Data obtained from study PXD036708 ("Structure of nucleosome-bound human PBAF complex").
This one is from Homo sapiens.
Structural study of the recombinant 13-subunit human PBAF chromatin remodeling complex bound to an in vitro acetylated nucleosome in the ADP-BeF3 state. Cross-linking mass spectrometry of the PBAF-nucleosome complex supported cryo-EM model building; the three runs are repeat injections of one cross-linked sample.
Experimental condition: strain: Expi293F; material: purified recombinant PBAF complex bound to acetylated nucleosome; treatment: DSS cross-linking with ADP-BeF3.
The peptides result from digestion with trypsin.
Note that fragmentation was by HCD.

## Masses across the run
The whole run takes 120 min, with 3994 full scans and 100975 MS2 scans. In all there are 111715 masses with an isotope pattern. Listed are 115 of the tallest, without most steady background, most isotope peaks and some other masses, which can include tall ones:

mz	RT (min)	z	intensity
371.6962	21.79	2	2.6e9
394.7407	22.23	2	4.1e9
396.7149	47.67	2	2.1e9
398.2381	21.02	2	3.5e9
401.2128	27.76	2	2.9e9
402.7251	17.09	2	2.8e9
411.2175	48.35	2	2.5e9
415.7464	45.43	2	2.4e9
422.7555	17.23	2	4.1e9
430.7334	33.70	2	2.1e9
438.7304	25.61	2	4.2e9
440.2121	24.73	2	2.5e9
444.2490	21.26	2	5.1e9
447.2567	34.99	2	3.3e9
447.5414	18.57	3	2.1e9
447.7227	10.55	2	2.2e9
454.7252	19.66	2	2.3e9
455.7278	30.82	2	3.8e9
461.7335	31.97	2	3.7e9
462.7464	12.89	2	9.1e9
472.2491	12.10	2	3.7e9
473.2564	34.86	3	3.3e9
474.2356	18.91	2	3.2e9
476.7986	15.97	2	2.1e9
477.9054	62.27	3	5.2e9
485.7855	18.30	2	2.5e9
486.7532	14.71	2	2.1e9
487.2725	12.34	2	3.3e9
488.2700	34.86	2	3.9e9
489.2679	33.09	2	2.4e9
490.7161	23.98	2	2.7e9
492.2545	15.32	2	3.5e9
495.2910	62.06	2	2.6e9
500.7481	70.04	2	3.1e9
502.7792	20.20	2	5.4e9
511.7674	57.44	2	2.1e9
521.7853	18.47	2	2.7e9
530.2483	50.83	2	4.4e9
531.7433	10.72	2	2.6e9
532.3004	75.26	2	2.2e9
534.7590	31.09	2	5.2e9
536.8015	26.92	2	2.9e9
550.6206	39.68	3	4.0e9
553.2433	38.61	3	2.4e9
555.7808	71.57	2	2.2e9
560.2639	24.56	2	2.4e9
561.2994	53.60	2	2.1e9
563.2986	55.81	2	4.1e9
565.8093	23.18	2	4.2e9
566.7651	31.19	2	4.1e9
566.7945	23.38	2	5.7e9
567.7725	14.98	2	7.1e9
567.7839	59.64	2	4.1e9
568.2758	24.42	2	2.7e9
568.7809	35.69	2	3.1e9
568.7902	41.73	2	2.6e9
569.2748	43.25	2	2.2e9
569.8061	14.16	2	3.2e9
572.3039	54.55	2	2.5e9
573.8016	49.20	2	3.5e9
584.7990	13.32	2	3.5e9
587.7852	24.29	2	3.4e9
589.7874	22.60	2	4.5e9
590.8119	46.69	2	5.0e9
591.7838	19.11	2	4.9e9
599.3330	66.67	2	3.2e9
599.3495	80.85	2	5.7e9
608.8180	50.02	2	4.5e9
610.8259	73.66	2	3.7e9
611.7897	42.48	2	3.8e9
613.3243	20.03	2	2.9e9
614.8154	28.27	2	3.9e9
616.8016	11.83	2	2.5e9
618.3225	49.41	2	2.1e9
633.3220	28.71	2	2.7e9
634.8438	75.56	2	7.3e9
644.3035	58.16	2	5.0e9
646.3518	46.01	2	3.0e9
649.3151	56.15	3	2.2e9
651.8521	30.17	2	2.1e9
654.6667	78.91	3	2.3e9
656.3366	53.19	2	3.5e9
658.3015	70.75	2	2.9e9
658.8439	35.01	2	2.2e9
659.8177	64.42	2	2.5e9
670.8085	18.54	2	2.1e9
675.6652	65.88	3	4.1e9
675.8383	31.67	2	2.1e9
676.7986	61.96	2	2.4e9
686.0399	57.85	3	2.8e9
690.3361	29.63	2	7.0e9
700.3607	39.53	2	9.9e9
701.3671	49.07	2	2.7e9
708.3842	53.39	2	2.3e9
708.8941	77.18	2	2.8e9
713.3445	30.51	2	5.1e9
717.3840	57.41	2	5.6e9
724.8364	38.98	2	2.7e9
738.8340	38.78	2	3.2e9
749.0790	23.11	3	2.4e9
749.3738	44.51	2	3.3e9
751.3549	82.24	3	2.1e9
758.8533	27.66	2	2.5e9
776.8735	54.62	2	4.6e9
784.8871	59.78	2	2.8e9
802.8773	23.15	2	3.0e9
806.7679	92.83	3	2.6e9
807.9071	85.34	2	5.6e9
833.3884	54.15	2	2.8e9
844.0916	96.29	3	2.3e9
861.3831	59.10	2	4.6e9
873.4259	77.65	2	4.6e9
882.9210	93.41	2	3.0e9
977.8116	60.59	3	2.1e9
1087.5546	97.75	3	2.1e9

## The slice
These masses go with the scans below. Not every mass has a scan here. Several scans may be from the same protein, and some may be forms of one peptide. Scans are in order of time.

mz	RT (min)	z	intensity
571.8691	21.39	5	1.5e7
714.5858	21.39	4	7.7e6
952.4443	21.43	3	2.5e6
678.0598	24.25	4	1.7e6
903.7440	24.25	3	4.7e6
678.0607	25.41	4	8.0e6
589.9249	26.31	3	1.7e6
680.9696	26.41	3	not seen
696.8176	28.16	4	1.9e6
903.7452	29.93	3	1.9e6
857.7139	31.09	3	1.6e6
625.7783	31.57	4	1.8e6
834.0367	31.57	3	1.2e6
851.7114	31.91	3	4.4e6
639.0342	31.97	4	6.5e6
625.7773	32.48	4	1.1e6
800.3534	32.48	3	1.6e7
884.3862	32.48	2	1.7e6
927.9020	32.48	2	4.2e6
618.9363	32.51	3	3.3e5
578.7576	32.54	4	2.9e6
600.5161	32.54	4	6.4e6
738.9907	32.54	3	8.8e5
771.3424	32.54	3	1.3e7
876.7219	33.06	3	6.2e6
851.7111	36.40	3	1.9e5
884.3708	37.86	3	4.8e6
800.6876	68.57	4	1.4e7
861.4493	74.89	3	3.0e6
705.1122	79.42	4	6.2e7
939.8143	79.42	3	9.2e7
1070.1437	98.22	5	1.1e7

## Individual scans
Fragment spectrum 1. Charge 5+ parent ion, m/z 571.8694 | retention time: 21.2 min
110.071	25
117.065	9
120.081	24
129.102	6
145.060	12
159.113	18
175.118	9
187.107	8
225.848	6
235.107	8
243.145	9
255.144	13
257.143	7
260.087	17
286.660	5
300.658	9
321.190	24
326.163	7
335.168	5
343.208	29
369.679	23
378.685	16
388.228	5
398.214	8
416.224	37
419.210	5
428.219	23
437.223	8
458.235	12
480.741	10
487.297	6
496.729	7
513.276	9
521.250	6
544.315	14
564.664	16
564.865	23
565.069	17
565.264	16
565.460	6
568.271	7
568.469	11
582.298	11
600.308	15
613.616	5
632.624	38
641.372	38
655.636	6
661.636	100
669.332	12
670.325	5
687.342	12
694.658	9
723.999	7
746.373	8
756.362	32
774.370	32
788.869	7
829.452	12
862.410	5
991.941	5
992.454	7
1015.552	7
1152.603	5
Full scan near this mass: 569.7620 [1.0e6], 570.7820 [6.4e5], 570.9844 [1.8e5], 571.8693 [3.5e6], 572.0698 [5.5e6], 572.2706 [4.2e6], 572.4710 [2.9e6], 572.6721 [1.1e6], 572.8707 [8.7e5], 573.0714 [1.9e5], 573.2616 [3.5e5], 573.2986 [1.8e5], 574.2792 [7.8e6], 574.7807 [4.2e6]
Peptide call: RATSPSSSVSGDFDDGHHSVSTPGPSRK, 99%
From: Protein polybromo-1 (PBRM1, Q86U86)
Peak assignments: immonium H 110.071, SG-28 internal 117.065, immonium F 120.081, y1-18 129.102, SG internal 145.060, SV-28 internal 159.113, SV internal 187.107, b5^2 257.143, SGD internal 260.087, b6^2 300.658, y6^2 321.190, b7-18^2 335.168, b8-18^2 378.685, a4 388.228, b4-18 398.214, b4 416.224, b9-18^2 428.219, b9^2 437.223, b10^2 480.741, y4 487.297, b5 513.276, y5 544.315, precursor-18^5 568.271, precursor-17^5 568.469, b6-18 582.298, b6 600.308, y17^3 613.616, y18^3 632.624, y6 641.372, y19^3 661.636, b7-18 669.332, b7 687.342, y20^3 694.658, a8 746.373, b8-18 756.362, b8 774.370, y15^2 788.869, y8 829.452, y16^2 862.410, y19^2 991.941, y10 1015.552, y11 1152.603

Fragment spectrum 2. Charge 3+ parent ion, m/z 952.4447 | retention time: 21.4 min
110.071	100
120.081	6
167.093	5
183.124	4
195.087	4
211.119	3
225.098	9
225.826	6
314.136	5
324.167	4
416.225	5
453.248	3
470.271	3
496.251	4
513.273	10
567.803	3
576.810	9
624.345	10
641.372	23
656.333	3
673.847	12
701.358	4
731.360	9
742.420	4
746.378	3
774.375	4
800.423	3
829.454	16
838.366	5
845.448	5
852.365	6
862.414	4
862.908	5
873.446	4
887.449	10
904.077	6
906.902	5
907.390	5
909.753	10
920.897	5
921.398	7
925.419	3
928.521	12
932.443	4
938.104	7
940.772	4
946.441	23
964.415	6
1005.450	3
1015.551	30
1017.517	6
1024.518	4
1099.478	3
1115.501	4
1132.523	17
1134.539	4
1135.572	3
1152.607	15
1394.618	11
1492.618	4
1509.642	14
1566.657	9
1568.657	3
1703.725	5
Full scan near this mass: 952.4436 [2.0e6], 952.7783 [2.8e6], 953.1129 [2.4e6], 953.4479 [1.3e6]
The same neutral mass as scan 1, at another charge and at about the same time. The peaks in common include scan 1's b4, b5, b8, y6, y8, y10, y11 and y16^2.
Peptide call: RATSPSSSVSGDFDDGHHSVSTPGPSRK, 99%
From: Protein polybromo-1 (PBRM1, Q86U86)
Peak assignments: immonium H 110.071, immonium F 120.081, GH-28 internal 167.093, GH internal 195.087, b2-17 211.119, HS internal 225.098, HSV internal 324.167, b4 416.225, y4-17 470.271, b5-17 496.251, b5 513.273, y11-18^2 567.803, y11^2 576.810, y6-17 624.345, y6 641.372, y13^2 673.847, y14^2 731.360, y7 742.420, a8 746.378, b8 774.375, y8 829.454, a9 845.448, b17^2 852.365, y16^2 862.414, y16^2 13C 862.908, b9 873.446, b18^2 920.897, b18^2 13C 921.398, y9 928.521, precursor-18^3 946.441, b19^2 964.415, y10 1015.551, b22-17^2 1099.478, b12-17 1115.501, b12 1132.523, y11 1152.607, b14 1394.618, b15-17 1492.618, b15 1509.642, b16 1566.657, b17 1703.725

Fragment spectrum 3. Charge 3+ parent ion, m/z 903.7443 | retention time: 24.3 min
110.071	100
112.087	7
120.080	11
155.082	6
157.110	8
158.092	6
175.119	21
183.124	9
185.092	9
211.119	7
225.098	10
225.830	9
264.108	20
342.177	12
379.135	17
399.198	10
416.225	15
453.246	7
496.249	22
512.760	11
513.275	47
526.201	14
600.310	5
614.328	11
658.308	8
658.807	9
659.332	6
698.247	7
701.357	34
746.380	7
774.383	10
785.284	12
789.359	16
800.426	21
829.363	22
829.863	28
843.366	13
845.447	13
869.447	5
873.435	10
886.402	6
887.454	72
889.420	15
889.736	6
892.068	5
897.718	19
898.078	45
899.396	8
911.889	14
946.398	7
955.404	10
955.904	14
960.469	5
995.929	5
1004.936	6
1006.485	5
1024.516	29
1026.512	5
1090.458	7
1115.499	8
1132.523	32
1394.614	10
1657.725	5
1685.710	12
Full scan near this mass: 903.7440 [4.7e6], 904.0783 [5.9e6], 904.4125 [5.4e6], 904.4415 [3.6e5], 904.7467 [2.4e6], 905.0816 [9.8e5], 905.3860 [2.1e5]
Relative to scan 1, this peptide measures about 146.10 Da lighter. The peaks in common include scan 1's b4, b5, b6 and b8. Moved by the same mass, divided by the ion's charge: scan 1's y16^2 to 789.359 (y15^2 here).
Peptide call: RATSPSSSVSGDFDD[Dehydrated]GHHSVSTPGPSR, 85%; else something else, 15%
From: Protein polybromo-1 (PBRM1, Q86U86)
Peak assignments: immonium H 110.071, immonium R-17 112.087, immonium F 120.080, PG internal 155.082, y1-18 157.110, y1-17 158.092, y1 175.119, SP internal 185.092, b2-17 211.119, HS internal 225.098, y3-17 342.177, b4-17 399.198, b4 416.225, b5-17 496.249, y10^2 512.760, b5 513.275, b6 600.310, y6 614.328, y13^2 658.308, y13^2 13C 658.807, y7 701.357, a8 746.380, b8 774.383, y15^2 789.359, y8 800.426, b17^2 843.366, a9 845.447, y9-18 869.447, b9 873.435, y9 887.454, precursor-17^3 898.078, b18^2 911.889, b19-18^2 946.398, b19^2 955.404, b19^2 13C 955.904, b10 960.469, b20-18^2 995.929, b20^2 1004.936, y10 1024.516, b22-17^2 1090.458, b12-17 1115.499, b12 1132.523, b14 1394.614, a17 1657.725, b17 1685.710

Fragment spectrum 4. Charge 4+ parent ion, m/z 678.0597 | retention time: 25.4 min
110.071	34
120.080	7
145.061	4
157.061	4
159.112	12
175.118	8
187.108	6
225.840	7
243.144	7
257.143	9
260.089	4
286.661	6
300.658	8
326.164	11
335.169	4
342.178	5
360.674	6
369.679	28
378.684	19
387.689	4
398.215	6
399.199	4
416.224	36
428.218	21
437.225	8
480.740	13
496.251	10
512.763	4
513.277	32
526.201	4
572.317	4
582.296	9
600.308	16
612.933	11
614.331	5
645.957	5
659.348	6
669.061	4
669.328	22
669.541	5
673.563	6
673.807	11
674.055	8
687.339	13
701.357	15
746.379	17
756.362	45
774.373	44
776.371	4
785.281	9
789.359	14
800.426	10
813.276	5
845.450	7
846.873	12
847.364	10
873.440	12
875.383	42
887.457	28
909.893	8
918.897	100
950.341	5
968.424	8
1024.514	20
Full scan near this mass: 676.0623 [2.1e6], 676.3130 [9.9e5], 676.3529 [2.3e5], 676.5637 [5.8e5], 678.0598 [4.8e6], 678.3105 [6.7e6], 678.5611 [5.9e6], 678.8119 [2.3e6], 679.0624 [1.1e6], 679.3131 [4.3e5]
Peptide call: RATSPSSSVSGDFD[Dehydrated]DGHHSVSTPGPSR, 40%; else RATSPSSSVSGDFDD[Dehydrated]GHHSVSTPGPSR, 40%; else something else, 20%
These differ only in where the modification sits.
From: Protein polybromo-1 (PBRM1, Q86U86)
Peak assignments, assuming the first: immonium H 110.071, immonium F 120.080, SG internal 145.061, SV-28 internal 159.112, y1 175.118, SV internal 187.108, b5^2 257.143, SGD internal 260.089, b6^2 300.658, b7-18^2 335.169, y10^3 342.178, b8-18^2 378.684, b8^2 387.689, b4-18 398.215, b4-17 399.199, b4 416.224, b9-18^2 428.218, b9^2 437.225, b10^2 480.740, b5-17 496.251, y10^2 512.763, b5 513.277, a6 572.317, b6-18 582.296, b6 600.308, y18^3 612.933, y6 614.331, y19^3 645.957, a7 659.348, b7-18 669.328, precursor-18^4 673.563, precursor-17^4 673.807, precursor-17^4 13C 674.055, b7 687.339, y7 701.357, a8 746.379, b8-18 756.362, b8 774.373, y15^2 789.359, y8 800.426, a9 845.450, y16^2 846.873, b9 873.440, y17^2 875.383, y9 887.457, y18-18^2 909.893, y18^2 918.897, y19^2 968.424, y10 1024.514

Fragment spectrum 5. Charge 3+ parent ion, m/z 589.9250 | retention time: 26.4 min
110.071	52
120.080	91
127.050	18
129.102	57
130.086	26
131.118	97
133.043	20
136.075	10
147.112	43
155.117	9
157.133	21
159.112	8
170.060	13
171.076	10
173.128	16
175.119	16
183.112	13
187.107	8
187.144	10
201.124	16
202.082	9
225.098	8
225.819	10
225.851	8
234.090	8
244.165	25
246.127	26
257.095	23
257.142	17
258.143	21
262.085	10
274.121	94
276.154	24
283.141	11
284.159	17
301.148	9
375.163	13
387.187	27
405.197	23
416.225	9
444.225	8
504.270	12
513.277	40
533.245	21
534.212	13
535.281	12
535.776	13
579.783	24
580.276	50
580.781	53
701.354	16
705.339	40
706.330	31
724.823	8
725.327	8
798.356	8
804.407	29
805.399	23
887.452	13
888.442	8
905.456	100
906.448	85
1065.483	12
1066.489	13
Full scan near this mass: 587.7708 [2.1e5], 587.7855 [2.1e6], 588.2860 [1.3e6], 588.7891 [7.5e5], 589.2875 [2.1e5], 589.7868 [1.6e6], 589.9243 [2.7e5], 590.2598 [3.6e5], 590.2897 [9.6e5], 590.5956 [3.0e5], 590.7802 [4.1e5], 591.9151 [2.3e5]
Relative to scan 3, the neutral mass is about 941.46 Da lighter. Recurring here: that scan's y1, y7 and y9. Moved by the same mass, divided by the ion's charge: scan 3's b20^2 to 534.212 (b10^2 here).
Peptide call: GDFDDGHHSVSTPGPSR, 85%; else something else, 15%
From: Protein polybromo-1 (PBRM1, Q86U86)
Peak assignments: immonium H 110.071, immonium F 120.080, y1 175.119, y5^2 257.142, y4 416.225, y9^2 444.225, y5 513.277, b10^2 534.212, y7 701.354, y14^2 724.823, y14^2 13C 725.327, y15^2 798.356, y9 887.452

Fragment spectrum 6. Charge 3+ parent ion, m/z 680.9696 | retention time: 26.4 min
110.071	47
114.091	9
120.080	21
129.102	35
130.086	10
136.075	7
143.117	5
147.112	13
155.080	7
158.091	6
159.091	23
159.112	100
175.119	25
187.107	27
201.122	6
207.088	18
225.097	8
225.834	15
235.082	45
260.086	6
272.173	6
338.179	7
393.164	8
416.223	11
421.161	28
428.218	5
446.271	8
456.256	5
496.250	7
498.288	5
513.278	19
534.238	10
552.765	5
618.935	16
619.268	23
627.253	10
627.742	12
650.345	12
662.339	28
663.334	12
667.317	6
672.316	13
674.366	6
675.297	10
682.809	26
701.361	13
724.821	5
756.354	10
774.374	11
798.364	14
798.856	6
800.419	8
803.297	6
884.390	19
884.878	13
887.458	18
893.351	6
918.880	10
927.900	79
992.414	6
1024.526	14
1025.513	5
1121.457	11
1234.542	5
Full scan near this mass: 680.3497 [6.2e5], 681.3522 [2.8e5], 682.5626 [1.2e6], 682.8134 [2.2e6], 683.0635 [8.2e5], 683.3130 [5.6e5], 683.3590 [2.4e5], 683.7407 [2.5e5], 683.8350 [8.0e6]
Compared with scan 5, the neutral mass is about 273.13 Da heavier. Shared peaks include scan 5's y1, y4, y5, y7, y9, y14^2 and y15^2.
Peptide call: SVSGDFDDGHHSVSTPGPSR, 99%
From: Protein polybromo-1 (PBRM1, Q86U86)
Peak assignments: immonium H 110.071, immonium F 120.080, PG internal 155.080, y1-17 158.091, a2 159.112, y1 175.119, b2 187.107, HS-18 internal 207.088, HS internal 225.097, SGD internal 260.086, y4 416.223, y5-17 496.250, y5 513.278, y18^3 618.935, y18^3 13C 619.268, y13^2 667.317, precursor-17^3 675.297, y7 701.361, y14^2 724.821, y15^2 798.364, y8 800.419, y17^2 884.390, y9 887.458, y18^2 927.900, y10 1024.526

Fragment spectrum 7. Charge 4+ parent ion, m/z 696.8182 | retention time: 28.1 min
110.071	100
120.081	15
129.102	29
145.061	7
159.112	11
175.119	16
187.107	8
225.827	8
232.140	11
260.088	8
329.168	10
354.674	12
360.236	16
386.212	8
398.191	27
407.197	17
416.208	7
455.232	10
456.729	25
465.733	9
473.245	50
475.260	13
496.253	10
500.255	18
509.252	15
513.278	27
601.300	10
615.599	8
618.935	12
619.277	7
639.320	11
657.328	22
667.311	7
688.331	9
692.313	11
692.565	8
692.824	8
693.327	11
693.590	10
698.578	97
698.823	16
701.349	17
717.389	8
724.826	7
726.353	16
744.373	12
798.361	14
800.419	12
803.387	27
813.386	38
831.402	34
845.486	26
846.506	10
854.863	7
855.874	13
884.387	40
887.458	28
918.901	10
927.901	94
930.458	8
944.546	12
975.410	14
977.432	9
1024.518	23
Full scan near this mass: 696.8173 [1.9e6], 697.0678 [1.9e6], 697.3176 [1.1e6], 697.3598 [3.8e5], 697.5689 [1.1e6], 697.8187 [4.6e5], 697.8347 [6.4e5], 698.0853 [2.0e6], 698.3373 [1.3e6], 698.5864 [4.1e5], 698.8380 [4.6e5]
Against scan 3, this peptide measures about 75.03 Da heavier. The peaks in common include that scan's y1, y7, y8, y9 and y10.
Peptide call: [Carbamidomethyl]-RATSPSSSVSGDFDDGHHSVSTPGPSR, 75%; else something else, 25%
From: Protein polybromo-1 (PBRM1, Q86U86), if the peptide is right
Peak assignments: immonium H 110.071, immonium F 120.081, SG internal 145.061, SV-28 internal 159.112, y1 175.119, SV internal 187.107, SGD internal 260.088, b6^2 329.168, b3 386.212, b8-18^2 407.197, b8^2 416.208, b4-18 455.232, b9-18^2 456.729, b9^2 465.733, b4 473.245, y5-17 496.253, b10^2 509.252, y5 513.278, y18^3 618.935, b6-18 639.320, b6 657.328, y13^2 667.311, precursor-18^4 692.313, precursor-17^4 692.565, y7 701.349, y14^2 724.826, b7-18 726.353, b7 744.373, y15^2 798.361, y8 800.419, b8-18 813.386, b8 831.402, y16^2 855.874, y17^2 884.387, y9 887.458, y18-18^2 918.901, y18^2 927.901, b9 930.458, y19^2 977.432, y10 1024.518

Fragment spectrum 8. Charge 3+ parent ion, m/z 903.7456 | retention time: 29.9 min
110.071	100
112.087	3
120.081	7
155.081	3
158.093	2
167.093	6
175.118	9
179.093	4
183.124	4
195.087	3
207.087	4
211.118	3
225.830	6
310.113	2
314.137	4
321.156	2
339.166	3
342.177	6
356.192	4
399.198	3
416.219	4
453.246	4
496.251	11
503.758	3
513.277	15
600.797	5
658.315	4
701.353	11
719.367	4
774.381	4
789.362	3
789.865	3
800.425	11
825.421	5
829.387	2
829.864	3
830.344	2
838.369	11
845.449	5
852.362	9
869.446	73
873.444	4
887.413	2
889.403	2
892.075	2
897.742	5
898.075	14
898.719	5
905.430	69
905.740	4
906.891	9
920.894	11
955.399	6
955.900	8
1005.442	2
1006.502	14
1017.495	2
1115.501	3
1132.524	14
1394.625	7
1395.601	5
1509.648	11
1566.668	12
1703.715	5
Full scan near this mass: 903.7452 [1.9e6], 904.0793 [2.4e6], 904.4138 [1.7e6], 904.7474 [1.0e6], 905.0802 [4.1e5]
The same precursor as scan 3, but 6 min later. A modification may sit on another residue here, which would move the fragments between the two sites. Recurring here: that scan's b12, b14, b19^2, y1, y7, y8, y13^2 and y15^2.
Peptide call: RATSPSSSVSGDFDDGHHS[Dehydrated]VSTPGPSR, 90%
From: Protein polybromo-1 (PBRM1, Q86U86)
Peak assignments: immonium H 110.071, immonium R-17 112.087, immonium F 120.081, PG internal 155.081, y1-17 158.093, GH-28 internal 167.093, y1 175.118, HS[Dehydrated]-28 internal 179.093, GH internal 195.087, HS[Dehydrated] internal 207.087, b2-17 211.118, DGH internal 310.113, PGPS internal 339.166, y3-17 342.177, b4-17 399.198, b4 416.219, b5-17 496.251, y10^2 503.758, b5 513.277, y12^2 600.797, y13^2 658.315, y7 701.353, b8 774.381, y15^2 789.362, y15^2 13C 789.865, y8 800.425, y16-17^2 838.369, a9 845.449, b17^2 852.362, y9 869.446, b9 873.444, precursor-18^3 897.742, precursor-17^3 898.075, b18^2 920.894, b19^2 955.399, b19^2 13C 955.900, y10 1006.502, b11 1017.495, b12-17 1115.501, b12 1132.524, b14 1394.625, b15 1509.648, b16 1566.668, b17 1703.715

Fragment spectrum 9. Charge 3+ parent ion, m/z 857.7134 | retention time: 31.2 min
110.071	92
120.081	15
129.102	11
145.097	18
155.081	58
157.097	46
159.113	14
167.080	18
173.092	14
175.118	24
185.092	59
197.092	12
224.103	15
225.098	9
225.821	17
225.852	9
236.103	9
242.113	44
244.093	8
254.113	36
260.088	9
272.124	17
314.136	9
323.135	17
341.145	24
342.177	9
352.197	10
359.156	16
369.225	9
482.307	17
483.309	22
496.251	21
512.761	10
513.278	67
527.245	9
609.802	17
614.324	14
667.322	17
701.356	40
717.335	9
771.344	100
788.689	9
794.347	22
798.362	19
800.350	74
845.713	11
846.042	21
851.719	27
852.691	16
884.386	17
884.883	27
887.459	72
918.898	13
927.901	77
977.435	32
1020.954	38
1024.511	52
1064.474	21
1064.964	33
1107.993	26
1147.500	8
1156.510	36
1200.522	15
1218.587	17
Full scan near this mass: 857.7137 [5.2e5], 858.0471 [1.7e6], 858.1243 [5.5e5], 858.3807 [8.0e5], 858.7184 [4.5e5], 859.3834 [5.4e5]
Against scan 6, this peptide measures about 530.23 Da heavier. Shared peaks include that scan's y5, y7, y9, y10, y13^2, y15^2, y17^2 and y18^2. Shifted by that mass: scan 6's b2 to 717.335 (b8 here).
Peptide call: ATSPSSSVSGDFDDGHHSVSTPGPSR, 99%
From: Protein polybromo-1 (PBRM1, Q86U86)
Peak assignments: immonium H 110.071, immonium F 120.081, a2 145.097, b2-18 155.081, SP-28 internal 157.097, SP-18 internal 167.080, b2 173.092, y1 175.118, SP internal 185.092, HS internal 225.098, b3-18 242.113, SPS-18 internal 254.113, SGD internal 260.088, SPS internal 272.124, y3-17 342.177, SPSS internal 359.156, y5-17 496.251, y10^2 512.761, y5 513.278, y12^2 609.802, y6 614.324, y13^2 667.322, y7 701.356, b8 717.335, y23^3 771.344, y15^2 798.362, y24^3 800.350, precursor-18^3 851.719, y17^2 884.386, y17^2 13C 884.883, y9 887.459, y18-18^2 918.898, y18^2 927.901, y19^2 977.435, y20^2 1020.954, y10 1024.511, y21^2 1064.474, y22^2 1107.993, y23-18^2 1147.500, y23^2 1156.510, y12 1218.587

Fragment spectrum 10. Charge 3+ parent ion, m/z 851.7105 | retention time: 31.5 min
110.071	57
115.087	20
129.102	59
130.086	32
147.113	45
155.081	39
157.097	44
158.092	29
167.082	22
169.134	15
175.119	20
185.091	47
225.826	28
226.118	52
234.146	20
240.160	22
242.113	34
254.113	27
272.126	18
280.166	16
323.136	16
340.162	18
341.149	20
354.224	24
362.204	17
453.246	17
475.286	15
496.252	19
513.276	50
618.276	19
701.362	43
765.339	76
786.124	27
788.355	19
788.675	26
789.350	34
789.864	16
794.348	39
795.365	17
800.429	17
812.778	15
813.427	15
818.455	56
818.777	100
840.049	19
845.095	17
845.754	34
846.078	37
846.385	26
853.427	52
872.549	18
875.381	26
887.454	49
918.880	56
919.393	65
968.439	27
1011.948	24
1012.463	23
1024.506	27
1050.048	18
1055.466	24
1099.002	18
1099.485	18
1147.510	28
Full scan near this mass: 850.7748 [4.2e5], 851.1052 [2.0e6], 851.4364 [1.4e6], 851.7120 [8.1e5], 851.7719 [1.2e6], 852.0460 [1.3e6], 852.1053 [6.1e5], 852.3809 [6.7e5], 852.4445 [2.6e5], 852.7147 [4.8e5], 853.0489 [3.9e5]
Peptide call: ATSPSSSVSGDFDD[Dehydrated]GHHSVSTPGPSR, 40%; else ATSPSSSVSGDFD[Dehydrated]DGHHSVSTPGPSR, 40%; else ATSPSSSVSGD[Dehydrated]FDDGHHSVSTPGPSR, 5%; else something else, 15%
These differ only in where the modification sits.
From: Protein polybromo-1 (PBRM1, Q86U86)
Peak assignments, assuming the first: immonium H 110.071, b2-18 155.081, y1-17 158.092, y1 175.119, b3-18 242.113, SPS-18 internal 254.113, SPS internal 272.126, y5-17 496.252, y5 513.276, b7 618.276, y7 701.362, y23^3 765.339, y15^2 789.350, y24^3 794.348, y8 800.429, y17^2 875.381, y9 887.454, y19^2 968.439, y20^2 1011.948, y10 1024.506, y21^2 1055.466, y22^2 1099.002, y23^2 1147.510

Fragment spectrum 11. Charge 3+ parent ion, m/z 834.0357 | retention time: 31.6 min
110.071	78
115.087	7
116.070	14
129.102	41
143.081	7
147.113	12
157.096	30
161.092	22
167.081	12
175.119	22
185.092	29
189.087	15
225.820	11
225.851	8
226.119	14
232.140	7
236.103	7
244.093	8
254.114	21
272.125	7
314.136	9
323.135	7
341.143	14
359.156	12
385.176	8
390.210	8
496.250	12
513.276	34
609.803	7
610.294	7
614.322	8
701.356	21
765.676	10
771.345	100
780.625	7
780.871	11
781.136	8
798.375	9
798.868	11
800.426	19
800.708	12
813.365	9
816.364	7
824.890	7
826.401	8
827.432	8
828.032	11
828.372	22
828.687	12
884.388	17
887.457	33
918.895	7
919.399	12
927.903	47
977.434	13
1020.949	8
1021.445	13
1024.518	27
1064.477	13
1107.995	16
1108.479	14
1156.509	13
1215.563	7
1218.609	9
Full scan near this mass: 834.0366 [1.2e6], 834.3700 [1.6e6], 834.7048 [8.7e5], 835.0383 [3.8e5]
Compared with scan 9, the neutral mass is about 71.03 Da lighter. The peaks in common include that scan's y17^2, y18^2, y19^2, y20^2, y21^2, y22^2, y23^2 and y23^3.
Peptide call: TSPSSSVSGDFDDGHHSVSTPGPSR, 99%
From: Protein polybromo-1 (PBRM1, Q86U86)
Peak assignments: immonium H 110.071, SP-28 internal 157.096, a2 161.092, SP-18 internal 167.081, y1 175.119, SP internal 185.092, b2 189.087, SPS-18 internal 254.114, SPS internal 272.125, SPSS internal 359.156, y5-17 496.250, y5 513.276, y12^2 609.803, y6 614.322, y7 701.356, y23^3 771.345, y8 800.426, precursor-18^3 828.032, precursor-17^3 828.372, y17^2 884.388, y9 887.457, y18-18^2 918.895, y18-17^2 919.399, y18^2 927.903, y19^2 977.434, y20^2 1020.949, y20^2 13C 1021.445, y10 1024.518, y21^2 1064.477, y22^2 1107.995, y23^2 1156.509, y12 1218.609

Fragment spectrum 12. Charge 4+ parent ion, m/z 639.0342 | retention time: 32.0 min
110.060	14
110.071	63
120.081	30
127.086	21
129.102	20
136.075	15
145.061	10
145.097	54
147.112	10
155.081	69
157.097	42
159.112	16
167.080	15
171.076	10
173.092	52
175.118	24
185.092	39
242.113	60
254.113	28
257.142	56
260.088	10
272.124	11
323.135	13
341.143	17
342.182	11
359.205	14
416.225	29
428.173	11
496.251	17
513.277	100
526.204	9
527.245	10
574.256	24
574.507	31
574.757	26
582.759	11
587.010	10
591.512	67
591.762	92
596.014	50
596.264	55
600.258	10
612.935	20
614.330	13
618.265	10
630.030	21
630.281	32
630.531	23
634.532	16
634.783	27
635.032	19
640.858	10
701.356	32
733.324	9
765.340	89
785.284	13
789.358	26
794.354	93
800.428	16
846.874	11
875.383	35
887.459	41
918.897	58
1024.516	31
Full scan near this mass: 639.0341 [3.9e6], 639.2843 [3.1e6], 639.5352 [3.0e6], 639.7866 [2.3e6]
Peptide call: ATSPSSSVSGDFD[Dehydrated]DGHHSVSTPGPSR, 40%; else ATSPSSSVSGDFDD[Dehydrated]GHHSVSTPGPSR, 40%; else something else, 20%
These differ only in where the modification sits.
From: Protein polybromo-1 (PBRM1, Q86U86)
Peak assignments, assuming the first: immonium H 110.071, immonium F 120.081, SG internal 145.061, a2 145.097, b2-18 155.081, SP-28 internal 157.097, SP-18 internal 167.080, b2 173.092, y1 175.118, SP internal 185.092, b3-18 242.113, SPS-18 internal 254.113, y5^2 257.142, SGD internal 260.088, SPS internal 272.124, y3 359.205, y4 416.225, y5-17 496.251, y5 513.277, y23^4 574.256, y23^4 13C 574.507, y23^4 13C2 574.757, y24^4 596.014, y24^4 13C 596.264, b7-18 600.258, y18^3 612.935, y6 614.330, precursor-18^4 634.532, precursor-17^4 634.783, precursor-17^4 13C 635.032, y7 701.356, y23^3 765.340, y15^2 789.358, y24^3 794.354, y8 800.428, y16^2 846.874, y17^2 875.383, y9 887.459, y18^2 918.897, y10 1024.516

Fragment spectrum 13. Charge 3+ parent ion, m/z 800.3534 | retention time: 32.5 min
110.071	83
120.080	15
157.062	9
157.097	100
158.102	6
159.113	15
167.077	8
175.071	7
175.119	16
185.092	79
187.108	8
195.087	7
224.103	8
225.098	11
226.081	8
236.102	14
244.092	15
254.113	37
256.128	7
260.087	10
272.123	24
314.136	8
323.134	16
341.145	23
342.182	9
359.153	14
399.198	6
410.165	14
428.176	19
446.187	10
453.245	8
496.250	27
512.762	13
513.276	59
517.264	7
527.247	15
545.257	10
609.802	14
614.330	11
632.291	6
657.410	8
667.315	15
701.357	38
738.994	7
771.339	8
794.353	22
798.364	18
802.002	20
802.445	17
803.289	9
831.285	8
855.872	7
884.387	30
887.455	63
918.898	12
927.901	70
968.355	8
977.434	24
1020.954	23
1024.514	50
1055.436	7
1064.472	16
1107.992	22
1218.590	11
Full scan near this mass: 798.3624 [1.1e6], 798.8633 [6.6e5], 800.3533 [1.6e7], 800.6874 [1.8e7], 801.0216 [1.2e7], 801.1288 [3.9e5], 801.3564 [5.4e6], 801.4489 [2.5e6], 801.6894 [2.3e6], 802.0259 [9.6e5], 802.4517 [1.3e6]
Against scan 11, the neutral mass is about 101.05 Da lighter. Shared peaks include that scan's y12^2, y17^2, y18^2, y19^2, y20^2, y21^2, y22^2 and y23^3.
Peptide call: SPSSSVSGDFDDGHHSVSTPGPSR, 99%
From: Protein polybromo-1 (PBRM1, Q86U86)
Peak assignments: immonium H 110.071, immonium F 120.080, SS-18 internal 157.062, a2 157.097, a2 13C 158.102, SV-28 internal 159.113, SS internal 175.071, y1 175.119, b2 185.092, SV internal 187.108, GH internal 195.087, HS internal 225.098, b3-18 254.113, TPG internal 256.128, SGD internal 260.087, b3 272.123, b4-18 341.145, b4 359.153, y4-17 399.198, b5-18 428.176, b5 446.187, y5-17 496.250, y10^2 512.762, y5 513.276, a6 517.264, b6-18 527.247, b6 545.257, y12^2 609.802, y6 614.330, b7 632.291, y13^2 667.315, y7 701.357, y22^3 738.994, y23^3 771.339, precursor-18^3 794.353, y15^2 798.364, y16^2 855.872, y17^2 884.387, y9 887.455, y18-18^2 918.898, y18^2 927.901, y19^2 977.434, y20^2 1020.954, y10 1024.514, y21^2 1064.472, y22^2 1107.992, y12 1218.590

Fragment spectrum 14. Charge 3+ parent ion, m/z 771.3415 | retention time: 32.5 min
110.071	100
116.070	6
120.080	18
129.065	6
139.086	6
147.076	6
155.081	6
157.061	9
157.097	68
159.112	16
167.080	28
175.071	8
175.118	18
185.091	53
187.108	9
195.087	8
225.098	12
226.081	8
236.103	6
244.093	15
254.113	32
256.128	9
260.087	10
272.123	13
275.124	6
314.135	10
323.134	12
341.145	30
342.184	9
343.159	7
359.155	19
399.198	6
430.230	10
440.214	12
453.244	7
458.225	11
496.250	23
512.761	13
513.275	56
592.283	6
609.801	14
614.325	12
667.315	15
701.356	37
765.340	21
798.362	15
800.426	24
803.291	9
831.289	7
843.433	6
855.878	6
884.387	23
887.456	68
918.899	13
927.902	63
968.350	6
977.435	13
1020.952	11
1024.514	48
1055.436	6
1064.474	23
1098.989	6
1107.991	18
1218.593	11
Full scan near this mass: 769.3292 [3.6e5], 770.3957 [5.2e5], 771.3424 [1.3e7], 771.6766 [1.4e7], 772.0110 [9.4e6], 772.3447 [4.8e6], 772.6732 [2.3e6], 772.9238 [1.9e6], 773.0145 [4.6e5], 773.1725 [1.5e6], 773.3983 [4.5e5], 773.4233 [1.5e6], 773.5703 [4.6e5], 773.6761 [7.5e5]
Relative to scan 13, this peptide measures about 87.04 Da lighter. Shared peaks include that scan's y15^2, y16^2, y17^2, y18^2, y19^2, y20^2, y21^2 and y22^2. Shifted by that mass: scan 13's b3 to 185.091 (b2 here), b4 to 272.123 (b3 here), b5 to 359.155 (b4 here), b6 to 458.225 (b5 here).
Peptide call: PSSSVSGDFDDGHHSVSTPGPSR, 99%
From: Protein polybromo-1 (PBRM1, Q86U86)
Peak assignments: immonium H 110.071, immonium F 120.080, SS-28 internal 147.076, PG internal 155.081, SS-18 internal 157.061, a2 157.097, SV-28 internal 159.112, b2-18 167.080, SS internal 175.071, y1 175.118, b2 185.091, SV internal 187.108, GH internal 195.087, HS internal 225.098, b3-18 254.113, TPG internal 256.128, SGD internal 260.087, b3 272.123, HH internal 275.124, b4-18 341.145, STPG internal 343.159, b4 359.155, y4-17 399.198, a5 430.230, b5-18 440.214, b5 458.225, y5-17 496.250, y10^2 512.761, y5 513.275, y12^2 609.801, y6 614.325, y13^2 667.315, y7 701.356, precursor-18^3 765.340, y15^2 798.362, y8 800.426, y16^2 855.878, y17^2 884.387, y9 887.456, y18-18^2 918.899, y18^2 927.902, y19^2 977.435, y20^2 1020.952, y10 1024.514, y21^2 1064.474, y22^2 1107.991, y12 1218.593

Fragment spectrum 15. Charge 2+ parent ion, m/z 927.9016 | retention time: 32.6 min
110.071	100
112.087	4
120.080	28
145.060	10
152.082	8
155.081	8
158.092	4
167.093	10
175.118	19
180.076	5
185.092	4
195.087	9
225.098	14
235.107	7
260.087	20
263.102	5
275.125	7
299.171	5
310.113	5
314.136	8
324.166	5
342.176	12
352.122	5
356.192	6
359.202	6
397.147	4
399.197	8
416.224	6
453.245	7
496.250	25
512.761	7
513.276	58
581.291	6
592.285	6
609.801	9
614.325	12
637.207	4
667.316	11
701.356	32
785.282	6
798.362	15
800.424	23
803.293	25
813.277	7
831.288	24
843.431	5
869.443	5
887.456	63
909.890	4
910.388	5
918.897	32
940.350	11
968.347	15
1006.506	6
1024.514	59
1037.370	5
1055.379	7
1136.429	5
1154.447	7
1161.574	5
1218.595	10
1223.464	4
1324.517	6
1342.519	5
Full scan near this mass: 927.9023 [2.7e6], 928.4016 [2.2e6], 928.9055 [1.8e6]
Relative to scan 5, the neutral mass is about 87.04 Da heavier. The peaks in common include scan 5's y1, y4, y5, y7, y9 and y15^2.
Peptide call: SGDFDDGHHSVSTPGPSR, 99%
From: Protein polybromo-1 (PBRM1, Q86U86)
Peak assignments: immonium H 110.071, immonium R-17 112.087, immonium F 120.080, b2 145.060, PG internal 155.081, y1-17 158.092, GH-28 internal 167.093, y1 175.118, PS internal 185.092, GH internal 195.087, HS internal 225.098, DF-28 internal 235.107, b3 260.087, DF internal 263.102, HH internal 275.125, DGH internal 310.113, HSV internal 324.166, y3-17 342.176, y3 359.202, y4-17 399.197, y4 416.224, y5-17 496.250, y10^2 512.761, y5 513.276, y11^2 581.291, y12^2 609.801, y6 614.325, b6 637.207, y13^2 667.316, y7 701.356, y15^2 798.362, y8 800.424, a8 803.293, b8-18 813.277, b8 831.288, y9-18 869.443, y9 887.456, precursor-18^2 918.897, a9 940.350, b9 968.347, y10-18 1006.506, y10 1024.514, b10-18 1037.370, b10 1055.379, b11-18 1136.429, b11 1154.447, y11 1161.574, y12 1218.595, b12-18 1223.464, b13-18 1324.517, b13 1342.519

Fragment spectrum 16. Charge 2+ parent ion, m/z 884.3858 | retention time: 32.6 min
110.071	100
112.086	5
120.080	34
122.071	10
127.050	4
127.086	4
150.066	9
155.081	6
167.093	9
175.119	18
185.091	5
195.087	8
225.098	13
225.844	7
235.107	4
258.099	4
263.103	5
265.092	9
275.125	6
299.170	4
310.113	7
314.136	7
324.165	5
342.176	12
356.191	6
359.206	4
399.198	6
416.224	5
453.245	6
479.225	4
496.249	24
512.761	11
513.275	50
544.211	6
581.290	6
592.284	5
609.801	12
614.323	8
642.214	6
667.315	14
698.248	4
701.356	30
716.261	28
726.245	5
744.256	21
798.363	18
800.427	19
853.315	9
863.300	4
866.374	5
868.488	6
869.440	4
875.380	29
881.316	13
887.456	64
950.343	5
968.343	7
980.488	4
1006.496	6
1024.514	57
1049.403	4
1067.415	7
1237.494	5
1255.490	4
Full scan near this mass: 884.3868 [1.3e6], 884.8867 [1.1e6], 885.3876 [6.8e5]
The same neutral mass as scan 5, at another charge, but 6 min later. Shared peaks include that scan's y1, y4, y5, y7, y9 and y15^2.
Peptide call: GDFDDGHHSVSTPGPSR, 99%
From: Protein polybromo-1 (PBRM1, Q86U86)
Peak assignments: immonium H 110.071, immonium R-17 112.086, immonium F 120.080, PG-28 internal 127.086, PG internal 155.081, GH-28 internal 167.093, y1 175.119, PS internal 185.091, GH internal 195.087, HS internal 225.098, DF-28 internal 235.107, DF internal 263.103, HH internal 275.125, DGH internal 310.113, HSV internal 324.165, y3-17 342.176, y3 359.206, y4-17 399.198, y4 416.224, y5-17 496.249, y10^2 512.761, y5 513.275, y11^2 581.290, y12^2 609.801, y6 614.323, y13^2 667.315, y7 701.356, a7 716.261, b7-18 726.245, b7 744.256, y15^2 798.363, y8 800.427, a8 853.315, b8-18 863.300, y9-18 869.440, precursor-18^2 875.380, b8 881.316, y9 887.456, b9-18 950.343, b9 968.343, y10-18 1006.496, y10 1024.514, b10-18 1049.403, b10 1067.415, b12-18 1237.494, b12 1255.490

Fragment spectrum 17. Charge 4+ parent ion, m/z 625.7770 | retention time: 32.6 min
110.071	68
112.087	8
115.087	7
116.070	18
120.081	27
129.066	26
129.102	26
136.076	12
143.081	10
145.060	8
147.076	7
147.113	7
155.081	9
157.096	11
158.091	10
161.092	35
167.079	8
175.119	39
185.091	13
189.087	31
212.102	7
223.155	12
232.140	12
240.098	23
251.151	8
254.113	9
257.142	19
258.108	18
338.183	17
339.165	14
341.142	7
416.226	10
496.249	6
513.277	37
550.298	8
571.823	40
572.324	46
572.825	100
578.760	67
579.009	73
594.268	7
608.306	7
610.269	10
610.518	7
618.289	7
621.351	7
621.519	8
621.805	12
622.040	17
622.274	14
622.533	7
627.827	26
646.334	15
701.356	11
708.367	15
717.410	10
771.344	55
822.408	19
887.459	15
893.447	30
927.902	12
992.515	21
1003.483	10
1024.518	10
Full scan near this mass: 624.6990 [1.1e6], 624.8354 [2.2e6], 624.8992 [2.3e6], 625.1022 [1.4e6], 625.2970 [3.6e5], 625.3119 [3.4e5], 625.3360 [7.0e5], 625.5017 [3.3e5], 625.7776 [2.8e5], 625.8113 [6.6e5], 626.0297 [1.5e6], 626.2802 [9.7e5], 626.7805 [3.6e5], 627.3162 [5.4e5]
The same neutral mass as scan 11, in a different charge state. The peaks in common include scan 11's b2, y1, y5, y7, y9, y10, y18^2 and y23^3.
Peptide call: TSPSSSVSGDFDDGHHSVSTPGPSR, 90%
From: Protein polybromo-1 (PBRM1, Q86U86)
Peak assignments: immonium H 110.071, immonium R-17 112.087, immonium F 120.081, y1-17 158.091, a2 161.092, y1 175.119, b2 189.087, y5^2 257.142, PGPS internal 339.165, y4 416.226, y5-17 496.249, y5 513.277, y23^4 578.760, y23^4 13C 579.009, precursor-17^4 621.519, y7 701.356, y23^3 771.344, y9 887.459, y18^2 927.902, y10 1024.518

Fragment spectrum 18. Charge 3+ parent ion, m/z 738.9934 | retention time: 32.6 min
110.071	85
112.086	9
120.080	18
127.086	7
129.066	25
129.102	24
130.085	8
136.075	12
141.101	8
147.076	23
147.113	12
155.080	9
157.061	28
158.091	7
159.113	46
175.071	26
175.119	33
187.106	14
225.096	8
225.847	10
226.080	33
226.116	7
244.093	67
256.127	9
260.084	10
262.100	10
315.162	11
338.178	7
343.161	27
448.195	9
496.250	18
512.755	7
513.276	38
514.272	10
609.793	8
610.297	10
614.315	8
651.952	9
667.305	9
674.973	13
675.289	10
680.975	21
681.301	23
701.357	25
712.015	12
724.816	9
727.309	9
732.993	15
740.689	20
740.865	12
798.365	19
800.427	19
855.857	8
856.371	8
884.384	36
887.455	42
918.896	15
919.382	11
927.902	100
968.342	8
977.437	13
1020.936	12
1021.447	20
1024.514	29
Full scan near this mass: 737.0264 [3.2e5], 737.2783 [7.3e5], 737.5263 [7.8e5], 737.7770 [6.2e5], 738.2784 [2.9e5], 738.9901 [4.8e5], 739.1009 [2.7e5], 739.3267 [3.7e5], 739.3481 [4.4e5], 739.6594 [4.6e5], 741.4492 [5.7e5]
Relative to scan 14, the neutral mass is about 97.04 Da lighter. The two peak together, so the shorter may have broken off the longer in the ion source. The peaks in common include scan 14's y10, y10^2, y12^2, y13^2, y15^2, y17^2, y18^2 and y19^2.
Peptide call: SSSVSGDFDDGHHSVSTPGPSR, 99%
From: Protein polybromo-1 (PBRM1, Q86U86)
Peak assignments: immonium H 110.071, immonium R-17 112.086, immonium F 120.080, PG-28 internal 127.086, a2 147.076, PG internal 155.080, b2-18 157.061, y1-17 158.091, SV-28 internal 159.113, b2 175.071, y1 175.119, SV internal 187.106, HS internal 225.096, b3-18 244.093, TPG internal 256.127, b3 262.100, b4-18 343.161, y5-17 496.250, y10^2 512.755, y5 513.276, y12^2 609.793, y12^2 13C 610.297, y6 614.315, y13^2 667.305, y7 701.357, y14^2 724.816, precursor-18^3 732.993, y15^2 798.365, y8 800.427, y17^2 884.384, y9 887.455, y18-18^2 918.896, y18-17^2 919.382, y18^2 927.902, y19^2 977.437, b21^2 1020.936, y10 1024.514

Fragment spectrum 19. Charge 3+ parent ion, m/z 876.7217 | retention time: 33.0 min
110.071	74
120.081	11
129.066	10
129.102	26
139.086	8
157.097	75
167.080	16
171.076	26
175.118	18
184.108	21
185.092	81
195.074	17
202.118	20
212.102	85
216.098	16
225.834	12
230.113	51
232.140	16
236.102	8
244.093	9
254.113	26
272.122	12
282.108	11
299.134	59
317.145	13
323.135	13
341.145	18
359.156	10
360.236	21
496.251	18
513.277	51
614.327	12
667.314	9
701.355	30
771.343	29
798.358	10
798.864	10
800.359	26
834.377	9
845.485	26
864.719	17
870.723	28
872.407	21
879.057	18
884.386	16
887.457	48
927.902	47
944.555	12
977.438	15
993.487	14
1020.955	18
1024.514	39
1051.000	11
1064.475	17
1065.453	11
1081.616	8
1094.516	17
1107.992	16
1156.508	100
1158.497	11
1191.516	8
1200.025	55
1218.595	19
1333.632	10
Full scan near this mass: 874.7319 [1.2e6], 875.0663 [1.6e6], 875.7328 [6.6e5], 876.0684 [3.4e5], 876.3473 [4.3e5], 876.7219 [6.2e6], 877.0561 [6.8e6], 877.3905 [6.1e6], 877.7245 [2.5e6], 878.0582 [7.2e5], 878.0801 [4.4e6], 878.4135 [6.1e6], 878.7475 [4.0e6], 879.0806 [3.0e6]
Against scan 9, this peptide measures about 57.02 Da heavier. Recurring here: that scan's y17^2, y18^2, y19^2, y20^2, y21^2, y22^2, y23^2 and y23^3. Moved by the same mass: scan 9's b2 to 230.113.
Peptide call: [Carbamidomethyl]-ATSPSSSVSGDFDDGHHSVSTPGPSR, 90%
From: Protein polybromo-1 (PBRM1, Q86U86)
Peak assignments: immonium H 110.071, immonium F 120.081, b1 129.066, SP-28 internal 157.097, SP-18 internal 167.080, y1 175.118, SP internal 185.092, a2 202.118, b2-18 212.102, b2 230.113, SPS-18 internal 254.113, SPS internal 272.122, b3-18 299.134, b3 317.145, SPSS internal 359.156, y5-17 496.251, y5 513.277, y6 614.327, y13^2 667.314, y7 701.355, y23^3 771.343, y15^2 798.358, y15^2 13C 798.864, precursor-18^3 870.723, y17^2 884.386, y9 887.457, y18^2 927.902, y19^2 977.438, y20^2 1020.955, y10 1024.514, y21^2 1064.475, y22^2 1107.992, y23^2 1156.508, y24-17^2 1191.516, y24^2 1200.025, y12 1218.595, y13 1333.632

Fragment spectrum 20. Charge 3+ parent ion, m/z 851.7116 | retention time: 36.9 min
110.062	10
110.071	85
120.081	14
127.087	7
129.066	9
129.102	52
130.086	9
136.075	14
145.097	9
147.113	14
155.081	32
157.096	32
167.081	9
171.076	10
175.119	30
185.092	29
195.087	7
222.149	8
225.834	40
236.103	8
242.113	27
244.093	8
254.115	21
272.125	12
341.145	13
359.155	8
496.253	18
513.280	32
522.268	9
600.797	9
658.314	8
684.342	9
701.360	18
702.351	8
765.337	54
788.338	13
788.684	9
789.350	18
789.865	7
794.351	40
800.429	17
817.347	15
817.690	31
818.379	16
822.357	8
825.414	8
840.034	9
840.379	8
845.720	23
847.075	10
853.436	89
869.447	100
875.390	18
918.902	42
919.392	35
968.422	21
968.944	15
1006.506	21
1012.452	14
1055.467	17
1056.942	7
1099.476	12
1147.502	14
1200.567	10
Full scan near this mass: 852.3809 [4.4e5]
Against scan 9, this peptide measures about 18.01 Da lighter. The peaks in common include that scan's y1, y5 and y7. Shifted by that mass, divided by the ion's charge: that scan's y9 to 869.447, y10 to 1006.506, y12^2 to 600.797, y13^2 to 658.314, y15^2 to 789.350.
Peptide call: ATSPSSSVSGDFDDGHHS[Dehydrated]VSTPGPSR, 90%
From: Protein polybromo-1 (PBRM1, Q86U86)
Peak assignments: immonium H 110.071, immonium F 120.081, a2 145.097, b2-18 155.081, SP-28 internal 157.096, SP-18 internal 167.081, y1 175.119, SP internal 185.092, GH internal 195.087, b3-18 242.113, SPS-18 internal 254.115, SPS internal 272.125, SPSS internal 359.155, y5-17 496.253, y5 513.280, y12^2 600.797, y13^2 658.314, y7-17 684.342, y7 701.360, y23^3 765.337, y15^2 789.350, y24^3 794.351, y8 800.429, precursor-18^3 845.720, y9 869.447, y17^2 875.390, y18^2 918.902, y19^2 968.422, y10 1006.506, y21^2 1055.467, y23^2 1147.502

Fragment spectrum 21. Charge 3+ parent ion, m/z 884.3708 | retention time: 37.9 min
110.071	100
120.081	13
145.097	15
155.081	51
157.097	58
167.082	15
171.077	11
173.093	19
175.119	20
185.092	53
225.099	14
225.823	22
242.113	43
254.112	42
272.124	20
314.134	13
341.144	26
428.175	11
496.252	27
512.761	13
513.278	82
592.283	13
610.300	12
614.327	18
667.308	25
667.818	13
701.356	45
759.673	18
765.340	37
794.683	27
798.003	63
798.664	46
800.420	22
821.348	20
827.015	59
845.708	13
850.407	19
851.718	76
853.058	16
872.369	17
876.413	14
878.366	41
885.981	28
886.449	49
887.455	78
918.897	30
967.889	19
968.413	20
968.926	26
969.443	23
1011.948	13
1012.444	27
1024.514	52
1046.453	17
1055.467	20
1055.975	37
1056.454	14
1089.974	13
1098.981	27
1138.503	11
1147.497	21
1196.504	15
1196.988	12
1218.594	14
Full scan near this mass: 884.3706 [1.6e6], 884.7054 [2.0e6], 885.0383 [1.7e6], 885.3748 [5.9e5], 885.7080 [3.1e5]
Relative to scan 19, the neutral mass is about 22.95 Da heavier. Recurring here: scan 19's y1, y5, y6, y7, y9, y10, y12 and y13^2.
Peptide call: ATSPSSSVS[Phospho]GDFDDGHHSVSTPGPSR, 90%
From: Protein polybromo-1 (PBRM1, Q86U86)
Peak assignments: immonium H 110.071, immonium F 120.081, a2 145.097, b2-18 155.081, SP-28 internal 157.097, SP-18 internal 167.082, b2 173.093, y1 175.119, SP internal 185.092, HS internal 225.099, b3-18 242.113, SPS-18 internal 254.112, SPS internal 272.124, y5-17 496.252, y10^2 512.761, y5 513.278, y6 614.327, y13^2 667.308, y7 701.356, y23^3 798.003, y8 800.420, precursor-98^3 851.718, precursor-18^3 878.366, y9 887.455, y18-98^2 918.897, y18^2 967.889, y20-98^2 1011.948, y20-98^2 13C 1012.444, y10 1024.514, y21-98^2 1055.467, y21-98^2 13C 1055.975, y22-98^2 1098.981, y23-98^2 1147.497, y23^2 1196.504, y12 1218.594

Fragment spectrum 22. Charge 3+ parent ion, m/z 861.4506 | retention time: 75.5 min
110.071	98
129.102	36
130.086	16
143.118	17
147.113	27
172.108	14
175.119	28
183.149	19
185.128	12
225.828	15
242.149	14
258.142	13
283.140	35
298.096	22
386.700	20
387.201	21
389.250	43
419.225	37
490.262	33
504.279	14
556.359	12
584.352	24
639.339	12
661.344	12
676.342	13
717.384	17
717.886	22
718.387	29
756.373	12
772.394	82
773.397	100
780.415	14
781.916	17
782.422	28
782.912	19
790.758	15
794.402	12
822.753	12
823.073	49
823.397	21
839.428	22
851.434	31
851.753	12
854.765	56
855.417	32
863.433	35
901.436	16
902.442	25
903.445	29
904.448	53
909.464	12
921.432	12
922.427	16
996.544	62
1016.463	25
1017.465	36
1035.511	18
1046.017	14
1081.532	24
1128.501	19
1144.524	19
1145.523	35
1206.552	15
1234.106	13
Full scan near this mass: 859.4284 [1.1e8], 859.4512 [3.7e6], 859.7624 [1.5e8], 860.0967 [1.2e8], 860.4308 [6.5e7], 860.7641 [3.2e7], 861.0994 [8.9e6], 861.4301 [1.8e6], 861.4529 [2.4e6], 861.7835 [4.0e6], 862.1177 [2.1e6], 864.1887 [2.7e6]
Peptide call: RLSNLPTVDPIAVC[Carbamidomethyl]HELYN[Deamidated]TIR, 85%; else something else, 15%
From: Protein polybromo-1 (PBRM1, Q86U86)
Peak assignments: immonium H 110.071, y1 175.119, y3 389.250, b9-17^2 490.262, y4 504.279, a5 556.359, b5 584.352, y6 780.415, y7 909.464, b9 996.544, y9 1206.552

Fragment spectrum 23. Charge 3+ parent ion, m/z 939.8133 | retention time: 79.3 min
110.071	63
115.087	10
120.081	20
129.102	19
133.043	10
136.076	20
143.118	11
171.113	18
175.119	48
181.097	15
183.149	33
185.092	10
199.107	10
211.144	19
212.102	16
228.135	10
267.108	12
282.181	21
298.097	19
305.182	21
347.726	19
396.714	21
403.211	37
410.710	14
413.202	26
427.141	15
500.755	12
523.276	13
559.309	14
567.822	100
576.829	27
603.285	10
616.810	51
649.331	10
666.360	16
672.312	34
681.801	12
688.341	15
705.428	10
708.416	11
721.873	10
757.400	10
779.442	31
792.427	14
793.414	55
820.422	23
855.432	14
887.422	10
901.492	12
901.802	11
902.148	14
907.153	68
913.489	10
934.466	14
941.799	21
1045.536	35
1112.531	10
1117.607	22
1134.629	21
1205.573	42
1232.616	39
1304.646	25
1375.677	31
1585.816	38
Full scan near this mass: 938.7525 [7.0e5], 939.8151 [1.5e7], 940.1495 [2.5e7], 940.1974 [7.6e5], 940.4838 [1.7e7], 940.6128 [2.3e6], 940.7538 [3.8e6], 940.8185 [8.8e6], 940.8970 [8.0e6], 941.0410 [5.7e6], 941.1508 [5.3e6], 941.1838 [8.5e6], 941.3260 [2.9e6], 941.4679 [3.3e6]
Peptide call: RRLS[Phospho]NLPTVDPIAVC[Carbamidomethyl]HELYNTIR, 95%
From: Protein polybromo-1 (PBRM1, Q86U86)
Peak assignments: immonium H 110.071, immonium C(cam) 133.043, immonium Y 136.076, AV-28 internal 143.118, AV internal 171.113, y1 175.119, PT-18 internal 181.097, LP-28 internal 183.149, PT internal 199.107, LP internal 211.144, NL internal 228.135, HE internal 267.108, PIA internal 282.181, C[Carbamidomethyl]H internal 298.097, b5-98^2 305.182, b6^2 410.710, PTVD internal 413.202, C[Carbamidomethyl]HE internal 427.141, b8-18^2 500.755, y8^2 523.276, b10-98^2 567.822, y9^2 603.285, b10^2 616.810, y5-17 649.331, y5 666.360, y11^2 688.341, b13-98^2 708.416, b12^2 721.873, b13^2 757.400, y6 779.442, a6 792.427, y13^2 793.414, b6 820.422, precursor-98^3 907.153, y8 1045.536, b9 1117.607, b10-98 1134.629, y9 1205.573, b10 1232.616, y10 1304.646, y11 1375.677, y13 1585.816

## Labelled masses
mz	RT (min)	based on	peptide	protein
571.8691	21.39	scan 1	RATSPSSSVSGDFDDGHHSVSTPGPSRK	PBRM1
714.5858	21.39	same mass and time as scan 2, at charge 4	RATSPSSSVSGDFDDGHHSVSTPGPSRK	PBRM1
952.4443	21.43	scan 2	RATSPSSSVSGDFDDGHHSVSTPGPSRK	PBRM1
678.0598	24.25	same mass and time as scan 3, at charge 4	RATSPSSSVSGDFDD[Dehydrated]GHHSVSTPGPSR	PBRM1
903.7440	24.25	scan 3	RATSPSSSVSGDFDD[Dehydrated]GHHSVSTPGPSR	PBRM1
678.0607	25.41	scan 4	RATSPSSSVSGDFD[Dehydrated]DGHHSVSTPGPSR (site uncertain)	PBRM1
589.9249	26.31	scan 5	GDFDDGHHSVSTPGPSR	PBRM1
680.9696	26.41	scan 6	SVSGDFDDGHHSVSTPGPSR	PBRM1
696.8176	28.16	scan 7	[Carbamidomethyl]-RATSPSSSVSGDFDDGHHSVSTPGPSR (uncertain)	PBRM1, if the peptide is right
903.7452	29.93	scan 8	RATSPSSSVSGDFDDGHHS[Dehydrated]VSTPGPSR	PBRM1
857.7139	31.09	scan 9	ATSPSSSVSGDFDDGHHSVSTPGPSR	PBRM1
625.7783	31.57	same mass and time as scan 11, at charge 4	TSPSSSVSGDFDDGHHSVSTPGPSR	PBRM1
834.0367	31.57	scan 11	TSPSSSVSGDFDDGHHSVSTPGPSR	PBRM1
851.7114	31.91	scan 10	ATSPSSSVSGDFDD[Dehydrated]GHHSVSTPGPSR (site uncertain)	PBRM1
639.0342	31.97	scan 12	ATSPSSSVSGDFD[Dehydrated]DGHHSVSTPGPSR (site uncertain)	PBRM1
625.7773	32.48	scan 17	TSPSSSVSGDFDDGHHSVSTPGPSR	PBRM1
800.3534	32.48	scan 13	SPSSSVSGDFDDGHHSVSTPGPSR	PBRM1
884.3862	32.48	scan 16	GDFDDGHHSVSTPGPSR	PBRM1
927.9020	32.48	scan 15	SGDFDDGHHSVSTPGPSR	PBRM1
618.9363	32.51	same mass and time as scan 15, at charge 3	SGDFDDGHHSVSTPGPSR	PBRM1
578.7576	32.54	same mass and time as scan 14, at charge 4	PSSSVSGDFDDGHHSVSTPGPSR	PBRM1
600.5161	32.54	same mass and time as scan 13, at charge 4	SPSSSVSGDFDDGHHSVSTPGPSR	PBRM1
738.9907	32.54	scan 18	SSSVSGDFDDGHHSVSTPGPSR	PBRM1
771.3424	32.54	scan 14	PSSSVSGDFDDGHHSVSTPGPSR	PBRM1
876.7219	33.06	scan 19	[Carbamidomethyl]-ATSPSSSVSGDFDDGHHSVSTPGPSR	PBRM1
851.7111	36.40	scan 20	ATSPSSSVSGDFDDGHHS[Dehydrated]VSTPGPSR	PBRM1
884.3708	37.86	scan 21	ATSPSSSVS[Phospho]GDFDDGHHSVSTPGPSR	PBRM1
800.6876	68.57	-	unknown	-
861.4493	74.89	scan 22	RLSNLPTVDPIAVC[Carbamidomethyl]HELYN[Deamidated]TIR	PBRM1
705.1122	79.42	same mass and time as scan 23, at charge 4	RRLS[Phospho]NLPTVDPIAVC[Carbamidomethyl]HELYNTIR	PBRM1
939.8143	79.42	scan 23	RRLS[Phospho]NLPTVDPIAVC[Carbamidomethyl]HELYNTIR	PBRM1
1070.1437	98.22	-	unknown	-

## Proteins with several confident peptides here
- Scans 1, 2, 3, 4, 5, 6, 8, 9, 10, 11, 12, 13, 14, 15, 16, 17, 18, 19, 20, 21, 22 and 23: 12 peptides of Protein polybromo-1 (PBRM1, Q86U86). These scans cover residues 7-34 and 36-58 of its 1689 residues. Scan 7 may belong here too.